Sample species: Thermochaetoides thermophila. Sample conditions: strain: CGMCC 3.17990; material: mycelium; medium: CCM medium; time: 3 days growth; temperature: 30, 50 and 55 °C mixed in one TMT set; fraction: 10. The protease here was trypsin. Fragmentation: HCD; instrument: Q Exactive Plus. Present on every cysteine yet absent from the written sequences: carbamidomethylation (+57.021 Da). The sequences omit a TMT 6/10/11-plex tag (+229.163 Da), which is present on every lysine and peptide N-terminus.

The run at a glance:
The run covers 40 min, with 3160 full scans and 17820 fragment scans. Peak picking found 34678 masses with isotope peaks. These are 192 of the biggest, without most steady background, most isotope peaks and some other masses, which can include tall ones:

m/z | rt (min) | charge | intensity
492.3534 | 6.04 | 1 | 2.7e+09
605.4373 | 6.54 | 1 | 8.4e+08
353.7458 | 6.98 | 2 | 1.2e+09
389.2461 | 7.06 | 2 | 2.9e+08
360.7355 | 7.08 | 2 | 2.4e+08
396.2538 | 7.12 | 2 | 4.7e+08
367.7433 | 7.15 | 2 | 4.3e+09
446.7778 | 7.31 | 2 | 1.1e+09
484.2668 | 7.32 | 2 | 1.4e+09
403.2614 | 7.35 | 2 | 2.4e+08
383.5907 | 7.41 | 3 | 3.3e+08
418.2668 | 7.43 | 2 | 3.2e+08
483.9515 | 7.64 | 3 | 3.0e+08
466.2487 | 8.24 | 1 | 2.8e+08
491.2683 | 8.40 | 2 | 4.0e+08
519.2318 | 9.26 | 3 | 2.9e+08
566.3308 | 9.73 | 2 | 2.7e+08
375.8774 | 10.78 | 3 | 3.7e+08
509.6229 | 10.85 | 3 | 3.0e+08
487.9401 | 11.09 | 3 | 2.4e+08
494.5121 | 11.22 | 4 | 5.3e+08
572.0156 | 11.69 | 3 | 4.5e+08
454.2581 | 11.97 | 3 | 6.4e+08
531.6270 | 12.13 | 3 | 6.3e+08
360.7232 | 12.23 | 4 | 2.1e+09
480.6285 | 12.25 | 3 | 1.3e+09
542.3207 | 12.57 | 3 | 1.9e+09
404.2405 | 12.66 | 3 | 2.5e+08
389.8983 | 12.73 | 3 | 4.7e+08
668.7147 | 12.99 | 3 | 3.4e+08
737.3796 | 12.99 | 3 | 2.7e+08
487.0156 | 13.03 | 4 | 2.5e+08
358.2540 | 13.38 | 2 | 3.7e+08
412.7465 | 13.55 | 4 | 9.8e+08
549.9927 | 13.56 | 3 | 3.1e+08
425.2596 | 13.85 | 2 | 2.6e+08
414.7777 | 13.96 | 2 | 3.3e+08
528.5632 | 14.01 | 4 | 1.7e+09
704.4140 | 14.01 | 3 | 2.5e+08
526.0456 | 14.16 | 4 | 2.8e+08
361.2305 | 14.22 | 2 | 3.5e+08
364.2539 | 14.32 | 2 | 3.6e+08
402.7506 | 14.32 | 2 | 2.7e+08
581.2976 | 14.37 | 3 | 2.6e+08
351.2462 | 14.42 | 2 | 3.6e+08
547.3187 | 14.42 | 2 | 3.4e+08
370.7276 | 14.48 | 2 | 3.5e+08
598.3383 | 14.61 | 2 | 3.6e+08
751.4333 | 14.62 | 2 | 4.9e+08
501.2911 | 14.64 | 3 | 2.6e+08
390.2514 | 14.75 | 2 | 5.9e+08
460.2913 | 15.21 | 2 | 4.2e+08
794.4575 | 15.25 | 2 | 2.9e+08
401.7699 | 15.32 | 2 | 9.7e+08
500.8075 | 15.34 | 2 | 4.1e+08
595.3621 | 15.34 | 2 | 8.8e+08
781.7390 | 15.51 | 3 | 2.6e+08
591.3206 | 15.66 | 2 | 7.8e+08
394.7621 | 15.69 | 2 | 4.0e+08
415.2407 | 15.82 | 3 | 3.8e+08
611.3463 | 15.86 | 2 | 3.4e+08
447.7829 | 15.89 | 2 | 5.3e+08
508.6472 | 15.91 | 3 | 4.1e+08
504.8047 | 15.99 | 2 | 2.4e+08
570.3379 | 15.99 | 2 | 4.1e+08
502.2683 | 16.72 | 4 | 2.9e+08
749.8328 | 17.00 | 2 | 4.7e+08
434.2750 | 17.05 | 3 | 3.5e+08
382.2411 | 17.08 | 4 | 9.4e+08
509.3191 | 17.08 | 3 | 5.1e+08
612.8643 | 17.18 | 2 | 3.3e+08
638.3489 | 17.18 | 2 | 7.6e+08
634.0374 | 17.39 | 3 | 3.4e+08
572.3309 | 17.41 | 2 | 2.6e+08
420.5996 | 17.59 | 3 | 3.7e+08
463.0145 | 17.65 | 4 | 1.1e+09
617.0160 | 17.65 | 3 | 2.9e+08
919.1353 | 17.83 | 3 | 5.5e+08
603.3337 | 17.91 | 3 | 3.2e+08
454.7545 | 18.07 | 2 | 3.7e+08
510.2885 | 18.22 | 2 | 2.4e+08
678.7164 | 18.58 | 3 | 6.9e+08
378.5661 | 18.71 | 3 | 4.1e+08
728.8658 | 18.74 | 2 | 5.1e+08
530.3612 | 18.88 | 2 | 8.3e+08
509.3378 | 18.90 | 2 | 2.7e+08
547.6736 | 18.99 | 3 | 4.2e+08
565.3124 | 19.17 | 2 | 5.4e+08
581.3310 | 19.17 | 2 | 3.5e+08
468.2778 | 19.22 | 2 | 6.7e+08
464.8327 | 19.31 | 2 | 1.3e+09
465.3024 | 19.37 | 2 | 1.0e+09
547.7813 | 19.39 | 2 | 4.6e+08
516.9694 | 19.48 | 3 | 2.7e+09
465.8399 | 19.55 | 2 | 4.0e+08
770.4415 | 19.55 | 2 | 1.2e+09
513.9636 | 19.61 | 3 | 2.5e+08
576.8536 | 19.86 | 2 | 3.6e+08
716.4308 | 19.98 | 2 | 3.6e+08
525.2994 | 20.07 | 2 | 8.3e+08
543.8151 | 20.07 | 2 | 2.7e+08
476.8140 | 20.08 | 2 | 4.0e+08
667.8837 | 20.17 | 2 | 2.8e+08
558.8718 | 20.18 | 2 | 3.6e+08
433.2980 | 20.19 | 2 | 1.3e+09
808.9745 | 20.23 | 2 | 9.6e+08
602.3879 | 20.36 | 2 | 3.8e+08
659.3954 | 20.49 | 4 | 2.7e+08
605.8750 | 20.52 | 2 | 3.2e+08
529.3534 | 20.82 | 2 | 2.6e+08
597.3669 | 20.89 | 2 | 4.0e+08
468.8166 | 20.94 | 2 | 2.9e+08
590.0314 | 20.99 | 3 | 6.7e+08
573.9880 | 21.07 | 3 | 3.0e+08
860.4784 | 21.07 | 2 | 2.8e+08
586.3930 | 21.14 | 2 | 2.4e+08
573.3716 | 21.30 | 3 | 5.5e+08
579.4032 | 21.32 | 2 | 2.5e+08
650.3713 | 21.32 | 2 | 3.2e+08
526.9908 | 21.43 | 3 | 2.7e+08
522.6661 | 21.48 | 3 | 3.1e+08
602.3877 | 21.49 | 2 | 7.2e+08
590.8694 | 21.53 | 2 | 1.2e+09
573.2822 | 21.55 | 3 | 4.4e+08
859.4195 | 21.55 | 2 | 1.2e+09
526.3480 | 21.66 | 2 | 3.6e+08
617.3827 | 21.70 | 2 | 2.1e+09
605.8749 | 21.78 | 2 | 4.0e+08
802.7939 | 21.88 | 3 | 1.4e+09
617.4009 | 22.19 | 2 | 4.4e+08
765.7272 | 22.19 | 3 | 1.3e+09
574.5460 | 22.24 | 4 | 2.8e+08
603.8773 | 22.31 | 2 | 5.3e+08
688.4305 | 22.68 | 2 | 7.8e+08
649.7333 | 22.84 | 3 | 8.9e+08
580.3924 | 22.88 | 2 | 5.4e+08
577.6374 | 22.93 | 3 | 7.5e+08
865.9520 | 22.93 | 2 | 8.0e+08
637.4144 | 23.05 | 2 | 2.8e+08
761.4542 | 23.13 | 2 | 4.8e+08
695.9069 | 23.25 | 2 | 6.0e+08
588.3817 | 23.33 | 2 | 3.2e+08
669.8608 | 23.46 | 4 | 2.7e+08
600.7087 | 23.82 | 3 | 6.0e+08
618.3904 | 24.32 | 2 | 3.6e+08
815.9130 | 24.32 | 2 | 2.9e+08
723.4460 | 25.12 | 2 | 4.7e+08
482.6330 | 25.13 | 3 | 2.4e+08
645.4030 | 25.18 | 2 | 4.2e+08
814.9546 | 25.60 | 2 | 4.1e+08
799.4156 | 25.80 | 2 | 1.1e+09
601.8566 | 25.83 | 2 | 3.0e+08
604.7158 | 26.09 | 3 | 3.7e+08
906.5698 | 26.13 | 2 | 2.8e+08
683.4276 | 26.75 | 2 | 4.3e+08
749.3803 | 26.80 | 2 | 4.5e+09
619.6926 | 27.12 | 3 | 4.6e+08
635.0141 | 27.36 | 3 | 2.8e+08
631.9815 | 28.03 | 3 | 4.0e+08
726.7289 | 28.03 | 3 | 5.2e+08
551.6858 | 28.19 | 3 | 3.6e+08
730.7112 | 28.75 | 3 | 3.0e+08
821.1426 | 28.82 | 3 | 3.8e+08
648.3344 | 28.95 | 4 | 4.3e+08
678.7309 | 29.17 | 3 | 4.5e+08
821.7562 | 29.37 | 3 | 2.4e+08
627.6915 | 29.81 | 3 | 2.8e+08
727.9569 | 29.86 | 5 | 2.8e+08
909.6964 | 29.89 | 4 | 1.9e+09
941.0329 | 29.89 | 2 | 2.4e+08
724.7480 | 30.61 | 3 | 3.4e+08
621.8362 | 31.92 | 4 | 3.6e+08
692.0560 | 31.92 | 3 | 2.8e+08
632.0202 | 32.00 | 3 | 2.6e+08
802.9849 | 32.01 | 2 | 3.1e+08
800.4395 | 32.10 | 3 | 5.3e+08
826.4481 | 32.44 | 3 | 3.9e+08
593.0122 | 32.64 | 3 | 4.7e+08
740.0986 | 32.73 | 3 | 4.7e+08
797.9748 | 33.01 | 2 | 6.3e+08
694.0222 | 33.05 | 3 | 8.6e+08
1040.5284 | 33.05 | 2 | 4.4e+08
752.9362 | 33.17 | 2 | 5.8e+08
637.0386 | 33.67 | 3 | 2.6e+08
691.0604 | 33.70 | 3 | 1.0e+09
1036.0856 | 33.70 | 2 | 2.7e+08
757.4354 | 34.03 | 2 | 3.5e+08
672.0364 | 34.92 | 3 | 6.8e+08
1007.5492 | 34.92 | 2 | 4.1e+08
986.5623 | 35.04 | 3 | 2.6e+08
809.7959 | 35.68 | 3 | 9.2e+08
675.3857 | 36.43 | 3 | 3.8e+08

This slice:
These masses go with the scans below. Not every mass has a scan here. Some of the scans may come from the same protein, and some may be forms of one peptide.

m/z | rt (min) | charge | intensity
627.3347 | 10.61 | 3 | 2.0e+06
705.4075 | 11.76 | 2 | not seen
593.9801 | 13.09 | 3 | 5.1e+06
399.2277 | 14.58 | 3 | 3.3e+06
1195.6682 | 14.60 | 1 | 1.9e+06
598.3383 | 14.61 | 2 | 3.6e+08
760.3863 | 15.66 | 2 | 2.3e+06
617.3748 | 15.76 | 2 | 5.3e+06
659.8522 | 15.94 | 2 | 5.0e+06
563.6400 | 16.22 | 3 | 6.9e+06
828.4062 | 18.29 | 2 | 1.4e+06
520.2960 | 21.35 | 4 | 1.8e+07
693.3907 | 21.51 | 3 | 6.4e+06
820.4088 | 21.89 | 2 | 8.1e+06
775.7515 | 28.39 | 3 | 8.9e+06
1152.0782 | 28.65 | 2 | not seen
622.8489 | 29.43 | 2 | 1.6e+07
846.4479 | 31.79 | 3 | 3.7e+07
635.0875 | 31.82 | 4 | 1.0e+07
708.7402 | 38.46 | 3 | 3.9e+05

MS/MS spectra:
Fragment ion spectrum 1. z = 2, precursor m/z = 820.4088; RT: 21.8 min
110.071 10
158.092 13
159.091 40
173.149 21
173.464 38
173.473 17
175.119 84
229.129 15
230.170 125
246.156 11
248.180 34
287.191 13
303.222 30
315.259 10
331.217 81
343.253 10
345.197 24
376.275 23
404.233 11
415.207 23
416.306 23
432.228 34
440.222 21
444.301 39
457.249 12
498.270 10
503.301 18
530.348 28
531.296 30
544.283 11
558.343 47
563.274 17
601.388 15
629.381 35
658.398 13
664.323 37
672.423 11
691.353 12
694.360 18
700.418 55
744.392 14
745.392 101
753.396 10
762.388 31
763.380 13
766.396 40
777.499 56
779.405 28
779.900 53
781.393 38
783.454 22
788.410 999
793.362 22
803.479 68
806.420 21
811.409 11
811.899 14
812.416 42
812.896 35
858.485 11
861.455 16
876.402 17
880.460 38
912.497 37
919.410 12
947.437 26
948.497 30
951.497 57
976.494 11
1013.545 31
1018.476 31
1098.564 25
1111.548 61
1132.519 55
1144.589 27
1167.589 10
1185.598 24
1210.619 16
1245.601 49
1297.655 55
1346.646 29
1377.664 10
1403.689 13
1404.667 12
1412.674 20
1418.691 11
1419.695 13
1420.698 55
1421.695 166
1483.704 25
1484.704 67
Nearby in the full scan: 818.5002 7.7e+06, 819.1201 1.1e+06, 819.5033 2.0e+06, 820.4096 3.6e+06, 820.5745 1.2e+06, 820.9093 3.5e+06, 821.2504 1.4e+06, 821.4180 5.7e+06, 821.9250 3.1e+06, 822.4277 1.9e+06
First choice: TINAAM[+15.9949]ETMWAR (0.99)
Labelled peaks: y1 (175.119); y2 (246.156); y4 (563.274); y5 (664.323); y6 (793.362); b1 (331.217); b2 (444.301); b3 (558.343); b4 (629.381); b5 (700.418); b7 (976.494); y1-NH3 (158.092); y2-NH3 (229.129); y3-NH3 (415.207); y7-CH4SO (876.402); y8-CH4SO (947.437); y9-CH4SO (1018.476); y10-CH4SO (1132.519); y11-CH4SO (1245.601); b6-CH4SO (783.454); b7-CH4SO (912.497); b8-CH4SO (1013.545); b9-CH4SO (1144.589); a1 (303.222); a2 (416.306); a3 (530.348); a4 (601.388); a5 (672.423); a7 (948.497); precursor-CH4SO^2 (788.410); precursor-H2O^2 (811.409); precursor-NH3^2 (811.899); immonium W (159.091); tag ion (230.170)

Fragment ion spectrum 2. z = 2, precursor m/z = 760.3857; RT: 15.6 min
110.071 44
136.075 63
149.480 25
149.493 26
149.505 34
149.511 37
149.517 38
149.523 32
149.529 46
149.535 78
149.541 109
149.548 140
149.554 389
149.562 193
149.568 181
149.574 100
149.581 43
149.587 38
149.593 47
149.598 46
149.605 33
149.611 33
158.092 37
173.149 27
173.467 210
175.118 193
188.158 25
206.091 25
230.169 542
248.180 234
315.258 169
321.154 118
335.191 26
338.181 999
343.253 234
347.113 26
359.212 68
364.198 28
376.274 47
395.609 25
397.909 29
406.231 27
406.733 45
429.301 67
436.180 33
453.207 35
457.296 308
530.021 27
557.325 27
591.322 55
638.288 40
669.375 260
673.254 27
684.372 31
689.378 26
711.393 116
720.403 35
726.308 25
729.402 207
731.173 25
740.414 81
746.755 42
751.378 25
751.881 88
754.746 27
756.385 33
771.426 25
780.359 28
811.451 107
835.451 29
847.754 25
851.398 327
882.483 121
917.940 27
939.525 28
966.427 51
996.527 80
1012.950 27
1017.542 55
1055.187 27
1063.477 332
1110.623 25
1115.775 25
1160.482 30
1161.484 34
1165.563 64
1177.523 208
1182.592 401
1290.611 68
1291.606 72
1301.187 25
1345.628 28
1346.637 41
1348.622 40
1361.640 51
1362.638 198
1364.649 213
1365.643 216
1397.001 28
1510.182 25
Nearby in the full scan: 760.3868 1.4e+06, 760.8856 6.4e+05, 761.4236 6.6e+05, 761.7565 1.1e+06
First choice: LNPDAAANADYR (0.99)
Labelled peaks: y1 (175.118); y2 (338.181); y3 (453.207); y5 (638.288); y7 (780.359); y8 (851.398); y9 (966.427); y10 (1063.477); y11 (1177.523); b1 (343.253); b2 (457.296); b4 (669.375); b5 (740.414); b6 (811.451); b7 (882.483); b8 (996.527); b10 (1182.592); y1-NH3 (158.092); y2-NH3 (321.154); y3-NH3 (436.180); b10-NH3 (1165.563); a1 (315.258); a2 (429.301); precursor-H2O^2 (751.378); precursor-NH3^2 (751.881); immonium Y (136.075); tag ion (230.169)

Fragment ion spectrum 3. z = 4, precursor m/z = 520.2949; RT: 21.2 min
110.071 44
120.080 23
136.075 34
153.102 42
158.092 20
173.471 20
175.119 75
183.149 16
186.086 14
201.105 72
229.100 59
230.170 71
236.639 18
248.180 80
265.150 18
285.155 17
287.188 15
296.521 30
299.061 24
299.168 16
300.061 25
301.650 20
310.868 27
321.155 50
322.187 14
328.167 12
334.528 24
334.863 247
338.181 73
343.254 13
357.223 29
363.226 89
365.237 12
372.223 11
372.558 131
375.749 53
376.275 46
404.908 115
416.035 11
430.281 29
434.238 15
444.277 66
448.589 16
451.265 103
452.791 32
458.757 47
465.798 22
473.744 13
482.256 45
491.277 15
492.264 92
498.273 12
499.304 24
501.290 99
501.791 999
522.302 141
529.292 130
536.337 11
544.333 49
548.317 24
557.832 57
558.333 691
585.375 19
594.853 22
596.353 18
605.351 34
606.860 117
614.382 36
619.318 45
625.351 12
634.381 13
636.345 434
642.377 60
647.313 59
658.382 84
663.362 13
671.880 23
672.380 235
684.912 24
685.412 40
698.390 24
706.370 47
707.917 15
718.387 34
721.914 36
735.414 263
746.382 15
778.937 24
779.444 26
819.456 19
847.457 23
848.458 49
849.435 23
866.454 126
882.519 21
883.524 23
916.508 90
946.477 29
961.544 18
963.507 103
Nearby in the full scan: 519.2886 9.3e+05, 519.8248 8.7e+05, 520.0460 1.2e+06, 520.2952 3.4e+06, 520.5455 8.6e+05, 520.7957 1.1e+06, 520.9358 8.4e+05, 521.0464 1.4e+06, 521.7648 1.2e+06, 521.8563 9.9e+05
First choice: YKHDLPMVNALYR (0.99)
Labelled peaks: y1 (175.119); y2 (338.181); y3 (451.265); y4 (522.302); y5 (636.345); y6 (735.414); y7 (866.454); y8 (963.507); y8^2 (482.256); b2^2 (375.749); b3^2 (444.277); b3^3 (296.521); b4^2 (501.791); b4^3 (334.863); b5^2 (558.333); b5^3 (372.558); b6^2 (606.860); b6^3 (404.908); b7^2 (672.380); b7^3 (448.589); b8^2 (721.914); b9^2 (778.937); y1-NH3 (158.092); y2-NH3 (321.155); y3-NH3 (434.238); y5-NH3 (619.318); y6-NH3 (718.387); y7-NH3 (849.435); y8-NH3 (946.477); y8-NH3^2 (473.744); a1 (365.237); int(NA) (186.086); int(PM-CO) (201.105); int(PM) (229.100); int(VNA) (285.155); int(NAL) (299.168); int(PMV) (328.167); immonium H (110.071); immonium Y (136.075); tag ion (230.170); b9^2 13C (779.444)

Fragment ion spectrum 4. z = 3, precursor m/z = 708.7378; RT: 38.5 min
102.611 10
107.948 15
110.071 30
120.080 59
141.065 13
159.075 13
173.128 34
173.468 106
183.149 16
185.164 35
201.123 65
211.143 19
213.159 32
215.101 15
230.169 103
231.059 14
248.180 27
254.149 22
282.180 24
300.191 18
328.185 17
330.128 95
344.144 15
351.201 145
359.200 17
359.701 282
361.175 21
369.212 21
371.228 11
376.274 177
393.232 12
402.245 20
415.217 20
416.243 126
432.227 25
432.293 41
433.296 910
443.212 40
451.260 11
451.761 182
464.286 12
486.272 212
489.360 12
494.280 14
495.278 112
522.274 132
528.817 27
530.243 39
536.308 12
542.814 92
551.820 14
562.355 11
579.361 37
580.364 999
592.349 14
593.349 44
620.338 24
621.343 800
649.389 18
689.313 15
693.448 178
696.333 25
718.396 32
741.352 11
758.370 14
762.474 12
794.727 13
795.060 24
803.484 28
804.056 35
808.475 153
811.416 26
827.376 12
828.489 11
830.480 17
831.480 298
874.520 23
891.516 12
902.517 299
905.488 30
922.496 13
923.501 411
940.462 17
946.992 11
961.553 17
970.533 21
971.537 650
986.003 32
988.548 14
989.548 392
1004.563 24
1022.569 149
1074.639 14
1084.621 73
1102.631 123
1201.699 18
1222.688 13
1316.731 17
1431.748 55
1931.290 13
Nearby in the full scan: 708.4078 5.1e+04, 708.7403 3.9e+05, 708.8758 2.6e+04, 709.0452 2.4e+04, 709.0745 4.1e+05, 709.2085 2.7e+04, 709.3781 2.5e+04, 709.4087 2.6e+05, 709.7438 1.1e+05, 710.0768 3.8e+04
First choice: YEVPLASLVDDLFGK (0.99)
Labelled peaks: y1 (376.274); y2 (433.296); y3 (580.364); y4 (693.448); y5 (808.475); y6 (923.501); y7 (1022.569); y9 (1222.688); b1 (393.232); b2 (522.274); b3 (621.343); b4 (718.396); b5 (831.480); b6 (902.517); b7 (989.548); b8 (1102.631); b9 (1201.699); b10 (1316.731); b11 (1431.748); y3-H2O (562.355); y6-H2O (905.488); y7-H2O (1004.563); b7-H2O (971.537); b8-H2O (1084.621); a2 (494.280); a3 (593.349); a5 (803.484); a6 (874.520); a7 (961.553); a8 (1074.639); int(AS-H2O) (141.065); int(AS) (159.075); int(SL-CO) (173.128); int(PL-CO) (183.149); int(LV-CO) (185.164); int(SL) (201.123); int(PL) (211.143); int(LV) (213.159); int(VD) (215.101); int(DD) (231.059); int(PLA) (282.180); int(SLV) (300.191); int(LVD) (328.185); int(VDD) (330.128); int(DDL) (344.144); int(PLAS) (369.212); int(ASLV) (371.228); int(SLVD) (415.217); int(LVDD) (443.212); immonium F (120.080); tag ion (230.169)

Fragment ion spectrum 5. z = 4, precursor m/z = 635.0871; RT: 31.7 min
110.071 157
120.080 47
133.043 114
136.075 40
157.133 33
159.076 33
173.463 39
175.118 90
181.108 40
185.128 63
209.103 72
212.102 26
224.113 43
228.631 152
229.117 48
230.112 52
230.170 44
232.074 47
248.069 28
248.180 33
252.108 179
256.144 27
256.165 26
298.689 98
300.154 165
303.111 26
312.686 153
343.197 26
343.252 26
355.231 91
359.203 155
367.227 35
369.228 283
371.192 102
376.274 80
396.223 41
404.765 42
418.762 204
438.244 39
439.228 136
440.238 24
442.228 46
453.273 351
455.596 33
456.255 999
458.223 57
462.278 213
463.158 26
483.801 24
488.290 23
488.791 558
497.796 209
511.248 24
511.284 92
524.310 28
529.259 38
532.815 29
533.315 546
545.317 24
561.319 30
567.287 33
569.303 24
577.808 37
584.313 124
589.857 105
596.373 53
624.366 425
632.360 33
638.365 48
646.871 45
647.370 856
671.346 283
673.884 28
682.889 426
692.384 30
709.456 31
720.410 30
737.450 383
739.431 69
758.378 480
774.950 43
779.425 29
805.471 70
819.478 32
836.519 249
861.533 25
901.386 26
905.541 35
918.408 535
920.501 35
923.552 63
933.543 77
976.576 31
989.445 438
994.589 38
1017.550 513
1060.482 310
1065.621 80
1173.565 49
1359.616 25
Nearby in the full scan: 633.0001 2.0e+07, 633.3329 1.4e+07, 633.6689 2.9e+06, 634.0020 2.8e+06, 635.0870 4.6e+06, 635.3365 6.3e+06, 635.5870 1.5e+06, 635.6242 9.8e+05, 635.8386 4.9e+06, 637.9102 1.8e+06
First choice: HSGLLVSAALDALAACSSQPPSR (0.99)
Labelled peaks: y1 (175.118); y3 (359.203); y4 (456.255); y4^2 (228.631); y5 (584.313); y6 (671.346); y7 (758.378); y8 (918.408); y9 (989.445); y10 (1060.482); y11 (1173.565); b1 (367.227); b3 (511.284); b3^2 (256.144); b4 (624.366); b4^2 (312.686); b5 (737.450); b5^2 (369.228); b6 (836.519); b6^2 (418.762); b7 (923.552); b7^2 (462.278); b8 (994.589); b8^2 (497.796); b9 (1065.621); b9^2 (533.315); b10^2 (589.857); b11^2 (647.370); b12^2 (682.889); b13^2 (739.431); b14^2 (774.950); y4-H2O (438.244); y4-NH3 (439.228); y5-NH3 (567.287); y8-NH3 (901.386); b7-H2O (905.541); b7-H2O^2 (453.273); b8-H2O (976.576); b8-H2O^2 (488.791); b9-H2O^2 (524.310); b11-H2O^2 (638.365); b12-H2O^2 (673.884); a4 (596.373); a5 (709.456); int(AL-CO) (157.133); int(SA) (159.076); int(AL) (185.128); int(SAA-H2O) (212.102); int(LD) (229.117); int(SAA) (230.112); int(AC) (232.074); int(CS) (248.069); int(AAL) (256.165); int(ALD) (300.154); int(AAC) (303.111); int(SAAL) (343.197); int(AALD) (371.192); int(CSSQ) (463.158); immonium H (110.071); immonium C(cam) (133.043); tag ion (230.170)

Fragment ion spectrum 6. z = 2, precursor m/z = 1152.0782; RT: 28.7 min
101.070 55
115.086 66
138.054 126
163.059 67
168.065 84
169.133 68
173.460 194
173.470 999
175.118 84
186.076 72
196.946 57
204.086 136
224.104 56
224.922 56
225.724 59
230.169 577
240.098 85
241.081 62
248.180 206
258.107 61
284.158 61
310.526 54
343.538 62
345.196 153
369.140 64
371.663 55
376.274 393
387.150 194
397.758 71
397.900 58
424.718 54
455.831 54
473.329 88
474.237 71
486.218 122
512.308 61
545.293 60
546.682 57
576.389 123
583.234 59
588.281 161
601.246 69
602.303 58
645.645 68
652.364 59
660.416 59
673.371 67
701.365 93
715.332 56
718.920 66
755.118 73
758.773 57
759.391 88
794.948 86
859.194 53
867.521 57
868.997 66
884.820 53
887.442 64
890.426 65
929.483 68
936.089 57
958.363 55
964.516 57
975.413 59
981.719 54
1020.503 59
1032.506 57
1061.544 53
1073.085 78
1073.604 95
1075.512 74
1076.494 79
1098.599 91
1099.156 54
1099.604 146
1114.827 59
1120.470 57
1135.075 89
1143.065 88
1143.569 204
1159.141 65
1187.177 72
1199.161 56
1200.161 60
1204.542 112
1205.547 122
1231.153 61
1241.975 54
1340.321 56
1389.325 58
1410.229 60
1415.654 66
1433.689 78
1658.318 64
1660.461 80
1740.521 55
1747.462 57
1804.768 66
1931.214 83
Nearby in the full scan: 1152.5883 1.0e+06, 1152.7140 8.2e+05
First choice: DENLGMGEQPDYFSLK with an M+2 precursor (0.90)
Labelled peaks: y1 (376.274); y3 (576.389); y7 (1098.599); b1 (345.196); b2 (474.237); b3 (588.281); b4 (701.365); a4 (673.371); immonium Q (101.070); tag ion (230.169); y7 13C (1099.604)

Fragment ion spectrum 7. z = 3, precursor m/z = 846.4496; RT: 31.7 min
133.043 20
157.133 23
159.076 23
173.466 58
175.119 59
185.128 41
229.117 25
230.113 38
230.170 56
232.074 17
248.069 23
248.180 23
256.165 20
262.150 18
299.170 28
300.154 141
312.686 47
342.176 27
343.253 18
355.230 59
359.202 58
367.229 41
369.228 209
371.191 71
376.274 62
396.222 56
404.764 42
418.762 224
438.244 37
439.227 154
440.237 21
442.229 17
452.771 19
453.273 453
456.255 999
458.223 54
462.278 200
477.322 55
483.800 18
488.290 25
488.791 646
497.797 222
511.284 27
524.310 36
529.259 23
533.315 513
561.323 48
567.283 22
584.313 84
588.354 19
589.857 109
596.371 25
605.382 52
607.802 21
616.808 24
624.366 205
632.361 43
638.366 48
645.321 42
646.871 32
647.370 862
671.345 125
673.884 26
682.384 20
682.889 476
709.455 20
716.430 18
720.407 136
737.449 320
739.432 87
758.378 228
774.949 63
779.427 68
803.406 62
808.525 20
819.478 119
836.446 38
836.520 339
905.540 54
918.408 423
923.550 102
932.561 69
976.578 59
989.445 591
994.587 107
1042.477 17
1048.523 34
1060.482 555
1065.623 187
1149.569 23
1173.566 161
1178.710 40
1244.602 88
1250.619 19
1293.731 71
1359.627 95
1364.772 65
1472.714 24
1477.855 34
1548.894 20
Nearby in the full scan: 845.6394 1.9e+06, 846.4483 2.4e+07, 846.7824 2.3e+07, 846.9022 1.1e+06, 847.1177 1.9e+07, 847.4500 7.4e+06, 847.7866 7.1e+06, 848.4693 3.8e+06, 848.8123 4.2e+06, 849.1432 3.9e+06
Same neutral mass as scan 5, at another charge and at about the same time. The peaks in common include scan 5's y4, y5, y6, y7, y8, y9, y10 and y11.
First choice: HSGLLVSAALDALAACSSQPPSR (0.99)
Labelled peaks: y1 (175.119); y2 (262.150); y3 (359.202); y4 (456.255); y5 (584.313); y6 (671.345); y7 (758.378); y8 (918.408); y9 (989.445); y10 (1060.482); y11 (1173.566); y12 (1244.602); y13 (1359.627); y14 (1472.714); b1 (367.229); b3 (511.284); b4 (624.366); b4^2 (312.686); b5 (737.449); b5^2 (369.228); b6 (836.520); b6^2 (418.762); b7 (923.550); b7^2 (462.278); b8 (994.587); b8^2 (497.797); b9 (1065.623); b9^2 (533.315); b10 (1178.710); b10^2 (589.857); b11 (1293.731); b11^2 (647.370); b12 (1364.772); b12^2 (682.889); b13 (1477.855); b13^2 (739.432); b14 (1548.894); b14^2 (774.949); y3-NH3 (342.176); y4-H2O (438.244); y4-NH3 (439.227); y5-NH3 (567.283); y10-H2O (1042.477); b7-H2O (905.540); b7-H2O^2 (453.273); b8-H2O (976.578); b8-H2O^2 (488.791); b9-H2O^2 (524.310); b11-H2O^2 (638.366); b12-H2O^2 (673.884); a4 (596.371); a5 (709.455); a6 (808.525); int(AL-CO) (157.133); int(SA) (159.076); int(AL) (185.128); int(LD) (229.117); int(SAA) (230.113); int(AC) (232.074); int(CS) (248.069); int(AAL) (256.165); int(ALD) (300.154); int(AALD) (371.191); immonium C(cam) (133.043); tag ion (230.170)

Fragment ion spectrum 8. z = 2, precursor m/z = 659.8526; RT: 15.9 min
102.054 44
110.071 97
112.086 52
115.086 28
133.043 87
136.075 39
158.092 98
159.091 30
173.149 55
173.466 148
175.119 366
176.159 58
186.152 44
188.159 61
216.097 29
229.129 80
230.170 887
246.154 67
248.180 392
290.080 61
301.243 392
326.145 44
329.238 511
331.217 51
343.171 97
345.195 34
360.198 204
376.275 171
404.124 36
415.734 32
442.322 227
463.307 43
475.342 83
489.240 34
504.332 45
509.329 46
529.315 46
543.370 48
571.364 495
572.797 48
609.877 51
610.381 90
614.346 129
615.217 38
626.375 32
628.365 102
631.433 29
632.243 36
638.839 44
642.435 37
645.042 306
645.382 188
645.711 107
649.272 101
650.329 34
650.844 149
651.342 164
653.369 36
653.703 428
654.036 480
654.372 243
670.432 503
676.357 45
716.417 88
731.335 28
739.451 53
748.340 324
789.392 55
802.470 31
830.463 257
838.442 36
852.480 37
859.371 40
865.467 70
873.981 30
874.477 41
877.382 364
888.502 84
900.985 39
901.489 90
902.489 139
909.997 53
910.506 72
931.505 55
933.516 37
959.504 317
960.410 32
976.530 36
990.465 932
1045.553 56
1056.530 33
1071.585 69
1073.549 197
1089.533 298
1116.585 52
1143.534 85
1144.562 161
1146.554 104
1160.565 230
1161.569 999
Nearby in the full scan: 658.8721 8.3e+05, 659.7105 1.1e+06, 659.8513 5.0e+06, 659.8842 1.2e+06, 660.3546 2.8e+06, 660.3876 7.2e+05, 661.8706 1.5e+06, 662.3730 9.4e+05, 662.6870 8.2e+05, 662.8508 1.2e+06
First choice: VIEVCENAR (0.99)
Labelled peaks: y1 (175.119); y2 (246.154); y3 (360.198); y4 (489.240); y5 (649.272); y6 (748.340); y7 (877.382); y8 (990.465); b1 (329.238); b2 (442.322); b3 (571.364); b4 (670.432); b5 (830.463); b6 (959.504); b7 (1073.549); y1-NH3 (158.092); y2-NH3 (229.129); y3-NH3 (343.171); y5-NH3 (632.243); y7-H2O (859.371); b7-NH3 (1056.530); a1 (301.243); a3 (543.370); a4 (642.435); a5 (802.470); a6 (931.505); a7 (1045.553); precursor-H2O^2 (650.844); precursor-NH3^2 (651.342); int(CE) (290.080); int(CEN) (404.124); immonium E (102.054); immonium R-NH3 (112.086); immonium C(cam) (133.043); tag ion (230.170)

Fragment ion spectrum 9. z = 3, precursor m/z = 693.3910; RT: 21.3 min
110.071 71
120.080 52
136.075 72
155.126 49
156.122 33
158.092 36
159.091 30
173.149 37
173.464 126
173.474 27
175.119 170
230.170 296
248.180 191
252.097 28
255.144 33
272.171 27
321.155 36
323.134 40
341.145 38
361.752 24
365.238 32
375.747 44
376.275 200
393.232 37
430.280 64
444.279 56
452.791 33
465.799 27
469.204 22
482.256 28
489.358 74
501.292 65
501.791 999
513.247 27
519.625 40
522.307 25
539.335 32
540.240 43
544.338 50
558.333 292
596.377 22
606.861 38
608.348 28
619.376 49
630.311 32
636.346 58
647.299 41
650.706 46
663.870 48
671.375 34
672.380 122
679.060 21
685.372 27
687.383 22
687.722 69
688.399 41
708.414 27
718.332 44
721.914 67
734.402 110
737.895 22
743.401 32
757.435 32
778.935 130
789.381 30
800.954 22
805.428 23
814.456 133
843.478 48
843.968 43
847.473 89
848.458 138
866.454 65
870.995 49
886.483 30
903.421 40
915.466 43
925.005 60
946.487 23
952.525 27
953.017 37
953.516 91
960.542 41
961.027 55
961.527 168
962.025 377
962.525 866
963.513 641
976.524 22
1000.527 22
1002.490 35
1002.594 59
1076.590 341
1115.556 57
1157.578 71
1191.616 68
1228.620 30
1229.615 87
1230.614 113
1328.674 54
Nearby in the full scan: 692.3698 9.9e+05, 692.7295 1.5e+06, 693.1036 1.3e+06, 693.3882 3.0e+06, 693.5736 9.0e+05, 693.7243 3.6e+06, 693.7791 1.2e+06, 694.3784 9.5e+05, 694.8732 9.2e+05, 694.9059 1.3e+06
The same neutral mass as scan 3, at another charge and at about the same time. Shared peaks include scan 3's b8^2, b9^2, y1, y4, y5, y7, y8 and y8^2.
First choice: YKHDLPMVNALYR (0.99)
Labelled peaks: y1 (175.119); y4 (522.307); y5 (636.346); y7 (866.454); y8 (963.513); y8^2 (482.256); y9 (1076.590); y10 (1191.616); y11 (1328.674); y12^2 (843.478); b1 (393.232); b2^2 (375.747); b3^2 (444.279); b4^2 (501.791); b5^2 (558.333); b6^2 (606.861); b7^2 (672.380); b8^2 (721.914); b9^2 (778.935); b10^2 (814.456); b11^2 (870.995); b12^2 (952.525); y1-NH3 (158.092); y2-NH3 (321.155); y8-NH3 (946.487); b7-NH3^2 (663.870); a1 (365.238); precursor-H2O^3 (687.383); precursor-NH3^3 (687.722); int(PMVNA) (513.247); immonium H (110.071); immonium Y (136.075); tag ion (230.170)

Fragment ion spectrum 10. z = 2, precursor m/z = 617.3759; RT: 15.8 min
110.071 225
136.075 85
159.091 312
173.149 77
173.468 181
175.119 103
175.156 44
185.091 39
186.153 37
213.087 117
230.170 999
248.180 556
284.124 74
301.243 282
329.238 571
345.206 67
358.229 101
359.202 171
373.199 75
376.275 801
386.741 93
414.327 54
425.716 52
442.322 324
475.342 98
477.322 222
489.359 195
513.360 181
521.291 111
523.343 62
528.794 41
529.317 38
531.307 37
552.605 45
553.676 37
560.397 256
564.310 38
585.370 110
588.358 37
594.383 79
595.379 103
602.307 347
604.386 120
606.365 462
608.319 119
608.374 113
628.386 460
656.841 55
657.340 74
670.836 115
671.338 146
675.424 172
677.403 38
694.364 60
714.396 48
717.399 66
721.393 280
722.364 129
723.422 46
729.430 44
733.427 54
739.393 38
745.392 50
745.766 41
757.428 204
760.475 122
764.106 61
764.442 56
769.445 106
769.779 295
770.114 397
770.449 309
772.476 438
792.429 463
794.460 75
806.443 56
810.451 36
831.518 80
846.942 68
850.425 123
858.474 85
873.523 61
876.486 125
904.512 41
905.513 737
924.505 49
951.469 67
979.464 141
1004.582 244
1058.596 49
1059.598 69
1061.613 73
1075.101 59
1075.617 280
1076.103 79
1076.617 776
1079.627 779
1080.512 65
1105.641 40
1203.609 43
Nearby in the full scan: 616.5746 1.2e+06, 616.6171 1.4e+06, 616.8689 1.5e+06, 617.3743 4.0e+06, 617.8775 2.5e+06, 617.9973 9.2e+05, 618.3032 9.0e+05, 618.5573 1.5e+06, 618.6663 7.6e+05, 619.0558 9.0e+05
First choice: VLADETK (0.99)
Labelled peaks: y1 (376.275); y2 (477.322); y3 (606.365); y4 (721.393); y5 (792.429); y6 (905.513); b1 (329.238); b2 (442.322); b3 (513.360); b4 (628.386); b5 (757.428); b6 (858.474); y3-H2O (588.358); a1 (301.243); a2 (414.327); a5 (729.430); precursor-H2O^2 (608.374); tag ion (230.170)
Another precursor seems to contribute: QYSNQETPDALK, charge 3, m/z 618.00; its peaks: y2 (489.359); b2 (521.291); y3 (560.397); b3 (608.319); y4 (675.424); b4 (722.364); y5 (772.476); b5 (850.425); y6 (873.523); b6 (979.464); b7 (1080.512)

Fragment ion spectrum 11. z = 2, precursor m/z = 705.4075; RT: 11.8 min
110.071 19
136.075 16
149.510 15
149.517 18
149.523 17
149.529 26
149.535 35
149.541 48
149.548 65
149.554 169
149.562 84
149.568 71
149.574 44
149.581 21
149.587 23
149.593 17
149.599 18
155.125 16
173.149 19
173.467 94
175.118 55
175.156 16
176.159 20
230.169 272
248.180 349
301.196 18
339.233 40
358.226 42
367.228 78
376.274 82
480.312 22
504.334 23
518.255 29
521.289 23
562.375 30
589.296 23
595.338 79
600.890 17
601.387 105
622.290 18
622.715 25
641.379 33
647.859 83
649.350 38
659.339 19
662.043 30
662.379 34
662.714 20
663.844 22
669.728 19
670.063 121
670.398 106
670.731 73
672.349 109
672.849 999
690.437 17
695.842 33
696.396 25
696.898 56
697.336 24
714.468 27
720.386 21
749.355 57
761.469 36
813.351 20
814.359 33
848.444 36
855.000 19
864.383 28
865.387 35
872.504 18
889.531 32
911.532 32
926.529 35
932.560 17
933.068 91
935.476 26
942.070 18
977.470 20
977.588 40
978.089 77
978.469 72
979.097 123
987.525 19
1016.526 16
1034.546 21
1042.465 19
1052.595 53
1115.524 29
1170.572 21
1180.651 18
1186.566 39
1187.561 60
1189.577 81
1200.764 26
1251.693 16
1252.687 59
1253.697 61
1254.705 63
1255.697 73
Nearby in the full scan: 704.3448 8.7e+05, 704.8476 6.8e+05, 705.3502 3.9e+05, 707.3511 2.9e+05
First choice: QYQAQSVK (0.90)
Labelled peaks: y1 (376.274); y3 (562.375); y4 (690.437); y5 (761.469); y6 (889.531); y7 (1052.595); b1 (358.226); b2 (521.289); b3 (649.350); b4 (720.386); b5 (848.444); b6 (935.476); b7 (1034.546); y6-NH3 (872.504); b7-H2O (1016.526); precursor-NH3^2 (696.898); immonium Y (136.075); tag ion (230.169)

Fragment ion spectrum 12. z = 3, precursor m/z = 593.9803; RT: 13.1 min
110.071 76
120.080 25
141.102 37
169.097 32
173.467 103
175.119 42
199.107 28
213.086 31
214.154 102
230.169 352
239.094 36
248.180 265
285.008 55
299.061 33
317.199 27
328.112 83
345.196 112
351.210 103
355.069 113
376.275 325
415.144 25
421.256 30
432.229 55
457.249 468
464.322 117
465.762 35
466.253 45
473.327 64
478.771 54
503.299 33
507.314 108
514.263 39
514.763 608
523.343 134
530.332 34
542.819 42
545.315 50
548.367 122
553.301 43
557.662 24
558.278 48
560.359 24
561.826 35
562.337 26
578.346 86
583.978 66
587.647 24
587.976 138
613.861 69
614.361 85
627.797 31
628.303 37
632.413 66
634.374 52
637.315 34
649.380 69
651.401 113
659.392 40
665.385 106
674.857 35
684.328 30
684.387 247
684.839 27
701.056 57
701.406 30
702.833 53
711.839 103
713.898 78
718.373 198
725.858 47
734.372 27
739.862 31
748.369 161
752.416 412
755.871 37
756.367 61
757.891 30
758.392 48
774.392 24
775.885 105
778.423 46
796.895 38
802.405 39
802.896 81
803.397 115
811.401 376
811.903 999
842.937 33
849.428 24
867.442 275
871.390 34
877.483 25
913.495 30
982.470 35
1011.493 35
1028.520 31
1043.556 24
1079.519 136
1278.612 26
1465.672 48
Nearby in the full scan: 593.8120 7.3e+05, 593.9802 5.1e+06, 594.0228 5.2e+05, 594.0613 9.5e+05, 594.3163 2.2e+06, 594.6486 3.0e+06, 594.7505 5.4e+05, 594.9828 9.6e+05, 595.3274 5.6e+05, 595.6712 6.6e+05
First choice: DSLRPDDSASMK (0.99)
Labelled peaks: y1 (376.275); y2 (507.314); y4 (665.385); y5 (752.416); y6 (867.442); y7 (982.470); y8 (1079.519); y10^2 (674.857); y11^2 (718.373); b1 (345.196); b2 (432.229); b3 (545.315); b4 (701.406); b4^2 (351.210); b6 (913.495); b6^2 (457.249); b7 (1028.520); b7^2 (514.763); b8^2 (558.278); b10^2 (637.315); b11^2 (702.833); y6-H2O (849.428); b4-NH3 (684.387); b7-NH3 (1011.493); b10-H2O^2 (628.303); a1 (317.199); precursor-H2O^3 (587.976); int(PDD) (328.112); int(PDDS) (415.144); tag ion (230.169)

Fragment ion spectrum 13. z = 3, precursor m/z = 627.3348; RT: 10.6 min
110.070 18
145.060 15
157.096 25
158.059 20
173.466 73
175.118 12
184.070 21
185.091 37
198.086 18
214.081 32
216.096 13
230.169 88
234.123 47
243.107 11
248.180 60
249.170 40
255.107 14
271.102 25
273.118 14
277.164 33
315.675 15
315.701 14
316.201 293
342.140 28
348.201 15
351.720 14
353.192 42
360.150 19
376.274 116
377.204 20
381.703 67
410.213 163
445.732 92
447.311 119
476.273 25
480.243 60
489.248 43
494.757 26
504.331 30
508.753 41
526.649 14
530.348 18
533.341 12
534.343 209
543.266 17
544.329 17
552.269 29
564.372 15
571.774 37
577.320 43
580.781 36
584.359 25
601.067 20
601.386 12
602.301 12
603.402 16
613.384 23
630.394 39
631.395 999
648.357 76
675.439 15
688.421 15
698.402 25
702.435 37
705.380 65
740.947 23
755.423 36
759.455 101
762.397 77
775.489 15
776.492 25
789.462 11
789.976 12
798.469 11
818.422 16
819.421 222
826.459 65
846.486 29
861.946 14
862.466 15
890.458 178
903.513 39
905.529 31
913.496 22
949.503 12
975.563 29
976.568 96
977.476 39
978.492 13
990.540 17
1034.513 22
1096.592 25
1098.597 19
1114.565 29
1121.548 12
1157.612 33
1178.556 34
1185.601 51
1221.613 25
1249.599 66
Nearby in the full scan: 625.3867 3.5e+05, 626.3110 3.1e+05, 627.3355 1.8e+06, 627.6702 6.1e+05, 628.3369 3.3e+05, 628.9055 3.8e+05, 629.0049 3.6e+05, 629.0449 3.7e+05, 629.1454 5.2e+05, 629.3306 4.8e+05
First choice: M[+15.9949]VTAGGGASGSGAPSAK (0.99)
Labelled peaks: y1 (376.274); y2 (447.311); y3 (534.343); y4 (631.395); y4^2 (316.201); y5 (702.435); y5^2 (351.720); y6 (759.455); y7 (846.486); y8 (903.513); y9 (990.540); b1 (377.204); b2 (476.273); b3 (577.320); b4 (648.357); b5 (705.380); b6 (762.397); b7 (819.421); b8 (890.458); b10 (1034.513); b11 (1121.548); b12 (1178.556); b13 (1249.599); y4-H2O (613.384); y12-H2O (1157.612); b4-CH4SO (584.359); b6-CH4SO (698.402); b7-CH4SO (755.423); b8-CH4SO (826.459); b9-CH4SO (913.496); b12-CH4SO (1114.565); b13-CH4SO (1185.601); a8 (862.466); a13 (1221.613); int(SG) (145.060); int(PS-CO) (157.096); int(PS) (185.091); int(GAS-H2O) (198.086); int(GAS) (216.096); int(AGGG) (243.107); int(GGAS) (273.118); tag ion (230.169)

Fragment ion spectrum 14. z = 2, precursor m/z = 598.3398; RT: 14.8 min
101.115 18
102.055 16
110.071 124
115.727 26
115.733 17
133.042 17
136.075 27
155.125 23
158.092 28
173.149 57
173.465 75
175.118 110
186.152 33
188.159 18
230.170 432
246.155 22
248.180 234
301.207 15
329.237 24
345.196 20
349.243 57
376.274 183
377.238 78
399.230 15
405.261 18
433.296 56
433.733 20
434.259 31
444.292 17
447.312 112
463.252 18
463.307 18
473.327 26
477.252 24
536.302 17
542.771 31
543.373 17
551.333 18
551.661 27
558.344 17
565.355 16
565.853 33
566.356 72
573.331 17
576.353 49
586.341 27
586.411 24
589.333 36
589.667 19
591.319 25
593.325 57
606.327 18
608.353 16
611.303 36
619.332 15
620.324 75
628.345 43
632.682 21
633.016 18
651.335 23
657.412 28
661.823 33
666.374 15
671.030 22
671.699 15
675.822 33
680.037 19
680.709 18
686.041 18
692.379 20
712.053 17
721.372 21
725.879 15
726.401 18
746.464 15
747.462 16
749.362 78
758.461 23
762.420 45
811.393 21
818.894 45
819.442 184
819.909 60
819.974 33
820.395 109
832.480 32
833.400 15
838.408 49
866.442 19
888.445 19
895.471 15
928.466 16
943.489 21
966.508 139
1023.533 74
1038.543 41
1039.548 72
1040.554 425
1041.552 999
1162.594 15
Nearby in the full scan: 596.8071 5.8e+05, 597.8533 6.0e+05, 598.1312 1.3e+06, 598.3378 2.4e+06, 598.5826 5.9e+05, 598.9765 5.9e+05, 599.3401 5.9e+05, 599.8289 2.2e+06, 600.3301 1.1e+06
First choice: FGGEEAK (0.98)
Labelled peaks: y1 (376.274); y2 (447.312); y3 (576.353); y5 (762.420); y6 (819.442); b1 (377.238); b2 (434.259); b4 (620.324); b5 (749.362); b6 (820.395); y3-H2O (558.344); a1 (349.243); a5 (721.372); precursor-H2O^2 (589.333); immonium E (102.055); tag ion (230.170)

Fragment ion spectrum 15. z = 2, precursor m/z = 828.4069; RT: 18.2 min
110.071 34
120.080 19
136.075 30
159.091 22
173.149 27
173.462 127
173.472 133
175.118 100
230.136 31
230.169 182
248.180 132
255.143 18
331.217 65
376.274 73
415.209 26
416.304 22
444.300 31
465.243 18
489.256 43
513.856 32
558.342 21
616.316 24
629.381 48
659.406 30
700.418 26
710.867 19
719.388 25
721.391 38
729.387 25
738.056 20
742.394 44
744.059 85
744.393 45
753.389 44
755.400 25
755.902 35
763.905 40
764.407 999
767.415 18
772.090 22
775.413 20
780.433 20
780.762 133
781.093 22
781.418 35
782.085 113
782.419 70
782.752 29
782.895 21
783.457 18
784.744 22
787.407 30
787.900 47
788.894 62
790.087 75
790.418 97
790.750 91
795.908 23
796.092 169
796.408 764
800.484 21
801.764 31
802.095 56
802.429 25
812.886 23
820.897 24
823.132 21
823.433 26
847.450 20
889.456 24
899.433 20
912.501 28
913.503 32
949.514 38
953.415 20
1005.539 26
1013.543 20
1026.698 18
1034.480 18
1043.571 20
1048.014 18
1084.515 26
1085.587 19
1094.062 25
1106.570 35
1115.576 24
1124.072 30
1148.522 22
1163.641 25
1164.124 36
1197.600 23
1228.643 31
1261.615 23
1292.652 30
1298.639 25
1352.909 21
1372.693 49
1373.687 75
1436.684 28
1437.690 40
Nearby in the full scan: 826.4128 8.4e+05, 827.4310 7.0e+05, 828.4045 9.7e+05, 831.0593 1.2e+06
Compared with scan 1, this peptide measures about 16.00 Da heavier. Recurring here: that scan's b1, b2, b3, b4, b5 and y1.
First choice: TINAAM[+15.9949]ETM[+15.9949]WAR (0.90)
Labelled peaks: y1 (175.118); b1 (331.217); b2 (444.300); b3 (558.342); b4 (629.381); b5 (700.418); b6 (847.450); y3-NH3 (415.209); y5-CH4SO (616.316); b6-CH4SO (783.457); b7-CH4SO (912.501); b8-CH4SO (1013.543); a2 (416.304); precursor-CH4SO^2 (796.408); immonium W (159.091); tag ion (230.169); b7-CH4SO 13C (913.503)

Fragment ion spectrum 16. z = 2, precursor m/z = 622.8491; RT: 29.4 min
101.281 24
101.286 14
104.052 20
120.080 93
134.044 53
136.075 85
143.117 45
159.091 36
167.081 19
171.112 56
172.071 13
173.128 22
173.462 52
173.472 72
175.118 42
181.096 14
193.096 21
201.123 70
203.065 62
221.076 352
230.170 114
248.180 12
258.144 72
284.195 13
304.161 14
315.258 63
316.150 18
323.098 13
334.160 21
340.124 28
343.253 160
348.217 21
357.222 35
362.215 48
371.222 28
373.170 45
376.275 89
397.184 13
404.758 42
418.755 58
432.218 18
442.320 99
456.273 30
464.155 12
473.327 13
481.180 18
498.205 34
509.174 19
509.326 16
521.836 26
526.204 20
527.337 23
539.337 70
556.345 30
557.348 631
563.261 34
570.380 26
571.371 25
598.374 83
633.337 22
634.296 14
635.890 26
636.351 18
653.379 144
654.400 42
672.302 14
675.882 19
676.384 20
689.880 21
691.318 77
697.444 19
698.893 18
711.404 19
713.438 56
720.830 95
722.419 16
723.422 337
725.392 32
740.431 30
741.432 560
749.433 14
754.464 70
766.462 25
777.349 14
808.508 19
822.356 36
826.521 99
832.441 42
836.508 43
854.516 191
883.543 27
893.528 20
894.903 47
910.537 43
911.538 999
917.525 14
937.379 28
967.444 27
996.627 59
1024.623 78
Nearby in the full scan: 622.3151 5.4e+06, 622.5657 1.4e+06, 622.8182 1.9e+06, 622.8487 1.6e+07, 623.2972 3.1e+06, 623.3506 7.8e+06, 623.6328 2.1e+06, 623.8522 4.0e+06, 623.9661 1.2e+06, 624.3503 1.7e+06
First choice: LVDPSLGLSD (0.99)
Labelled peaks: y1 (134.044); y2 (221.076); y3 (334.160); b1 (343.253); b2 (442.320); b3 (557.348); b4 (654.400); b5 (741.432); b6 (854.516); b7 (911.538); b8 (1024.623); y2-H2O (203.065); y3-H2O (316.150); y4-H2O (373.170); b3-H2O (539.337); b5-H2O (723.422); b6-H2O (836.508); b7-H2O (893.528); a1 (315.258); a5 (713.438); a6 (826.521); a7 (883.543); a8 (996.627); int(LG-CO) (143.117); int(LG) (171.112); int(SL-CO) (173.128); int(SL) (201.123); int(SLG) (258.144); int(LGL) (284.195); tag ion (230.170)

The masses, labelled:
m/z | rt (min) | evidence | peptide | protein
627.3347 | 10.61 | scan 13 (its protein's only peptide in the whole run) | M[+15.9949]VTAGGGASGSGAPSAK | Vacuolar protein sorting-associated protein 45 (G0S539) (rests on one peptide)
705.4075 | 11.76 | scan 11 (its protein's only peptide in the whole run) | QYQAQSVK | Replication protein A subunit (G0SDH1) (rests on one peptide)
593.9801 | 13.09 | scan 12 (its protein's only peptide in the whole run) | DSLRPDDSASMK | R3H domain-containing protein (G0SDJ4) (rests on one peptide)
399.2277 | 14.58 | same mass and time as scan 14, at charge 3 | FGGEEAK | Indoleamine 2,3-dioxygenase-like protein (G0SDG5)
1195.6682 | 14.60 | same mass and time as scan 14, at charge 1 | FGGEEAK | Indoleamine 2,3-dioxygenase-like protein (G0SDG5)
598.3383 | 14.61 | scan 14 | FGGEEAK | Indoleamine 2,3-dioxygenase-like protein (G0SDG5)
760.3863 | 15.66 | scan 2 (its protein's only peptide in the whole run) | LNPDAAANADYR | Xylanolytic transcriptional activator regulatory domain-containing protein (G0S3K6) (rests on one peptide)
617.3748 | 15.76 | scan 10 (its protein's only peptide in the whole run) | VLADETK | Myb/SANT-like domain-containing protein (G0SG39) (rests on one peptide)
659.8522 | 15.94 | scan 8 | VIEVCENAR | GTPase-like protein (G0S9R9)
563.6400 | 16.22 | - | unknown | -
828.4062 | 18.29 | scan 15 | TINAAM[+15.9949]ETM[+15.9949]WAR | Indoleamine 2,3-dioxygenase-like protein (G0SDG5)
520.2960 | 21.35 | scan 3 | YKHDLPMVNALYR | Indoleamine 2,3-dioxygenase-like protein (G0SDG5)
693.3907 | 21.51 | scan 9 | YKHDLPMVNALYR | Indoleamine 2,3-dioxygenase-like protein (G0SDG5)
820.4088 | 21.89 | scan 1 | TINAAM[+15.9949]ETMWAR | Indoleamine 2,3-dioxygenase-like protein (G0SDG5)
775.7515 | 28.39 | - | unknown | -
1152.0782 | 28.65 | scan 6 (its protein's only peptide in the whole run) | DENLGMGEQPDYFSLK with an M+2 precursor | Replication protein A subunit (G0SDH1) (rests on one peptide)
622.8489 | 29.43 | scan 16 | LVDPSLGLSD | Indoleamine 2,3-dioxygenase-like protein (G0SDG5)
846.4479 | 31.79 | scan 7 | HSGLLVSAALDALAACSSQPPSR | Indoleamine 2,3-dioxygenase-like protein (G0SDG5)
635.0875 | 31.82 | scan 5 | HSGLLVSAALDALAACSSQPPSR | Indoleamine 2,3-dioxygenase-like protein (G0SDG5)
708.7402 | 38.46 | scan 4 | YEVPLASLVDDLFGK | GTPase-like protein (G0S9R9)

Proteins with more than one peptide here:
- Scans 1, 3, 5, 7, 9, 14, 15 and 16: 5 peptides of Indoleamine 2,3-dioxygenase-like protein (CTHT_0051700, G0SDG5, Chaetomium thermophilum). These scans cover residues 91-103, 168-177, 210-232, 248-259 and 437-443 of its 477 residues.
- Scans 4 and 8: 2 peptides of GTPase-like protein (CTHT_0046920, G0S9R9, Chaetomium thermophilum). These scans cover residues 541-549 and 567-581 of its 718 residues.
- Scans 6 and 11: 2 peptides of Replication protein A subunit (CTHT_0051760, G0SDH1, Chaetomium thermophilum). These scans cover residues 92-99 and 451-466 of its 617 residues.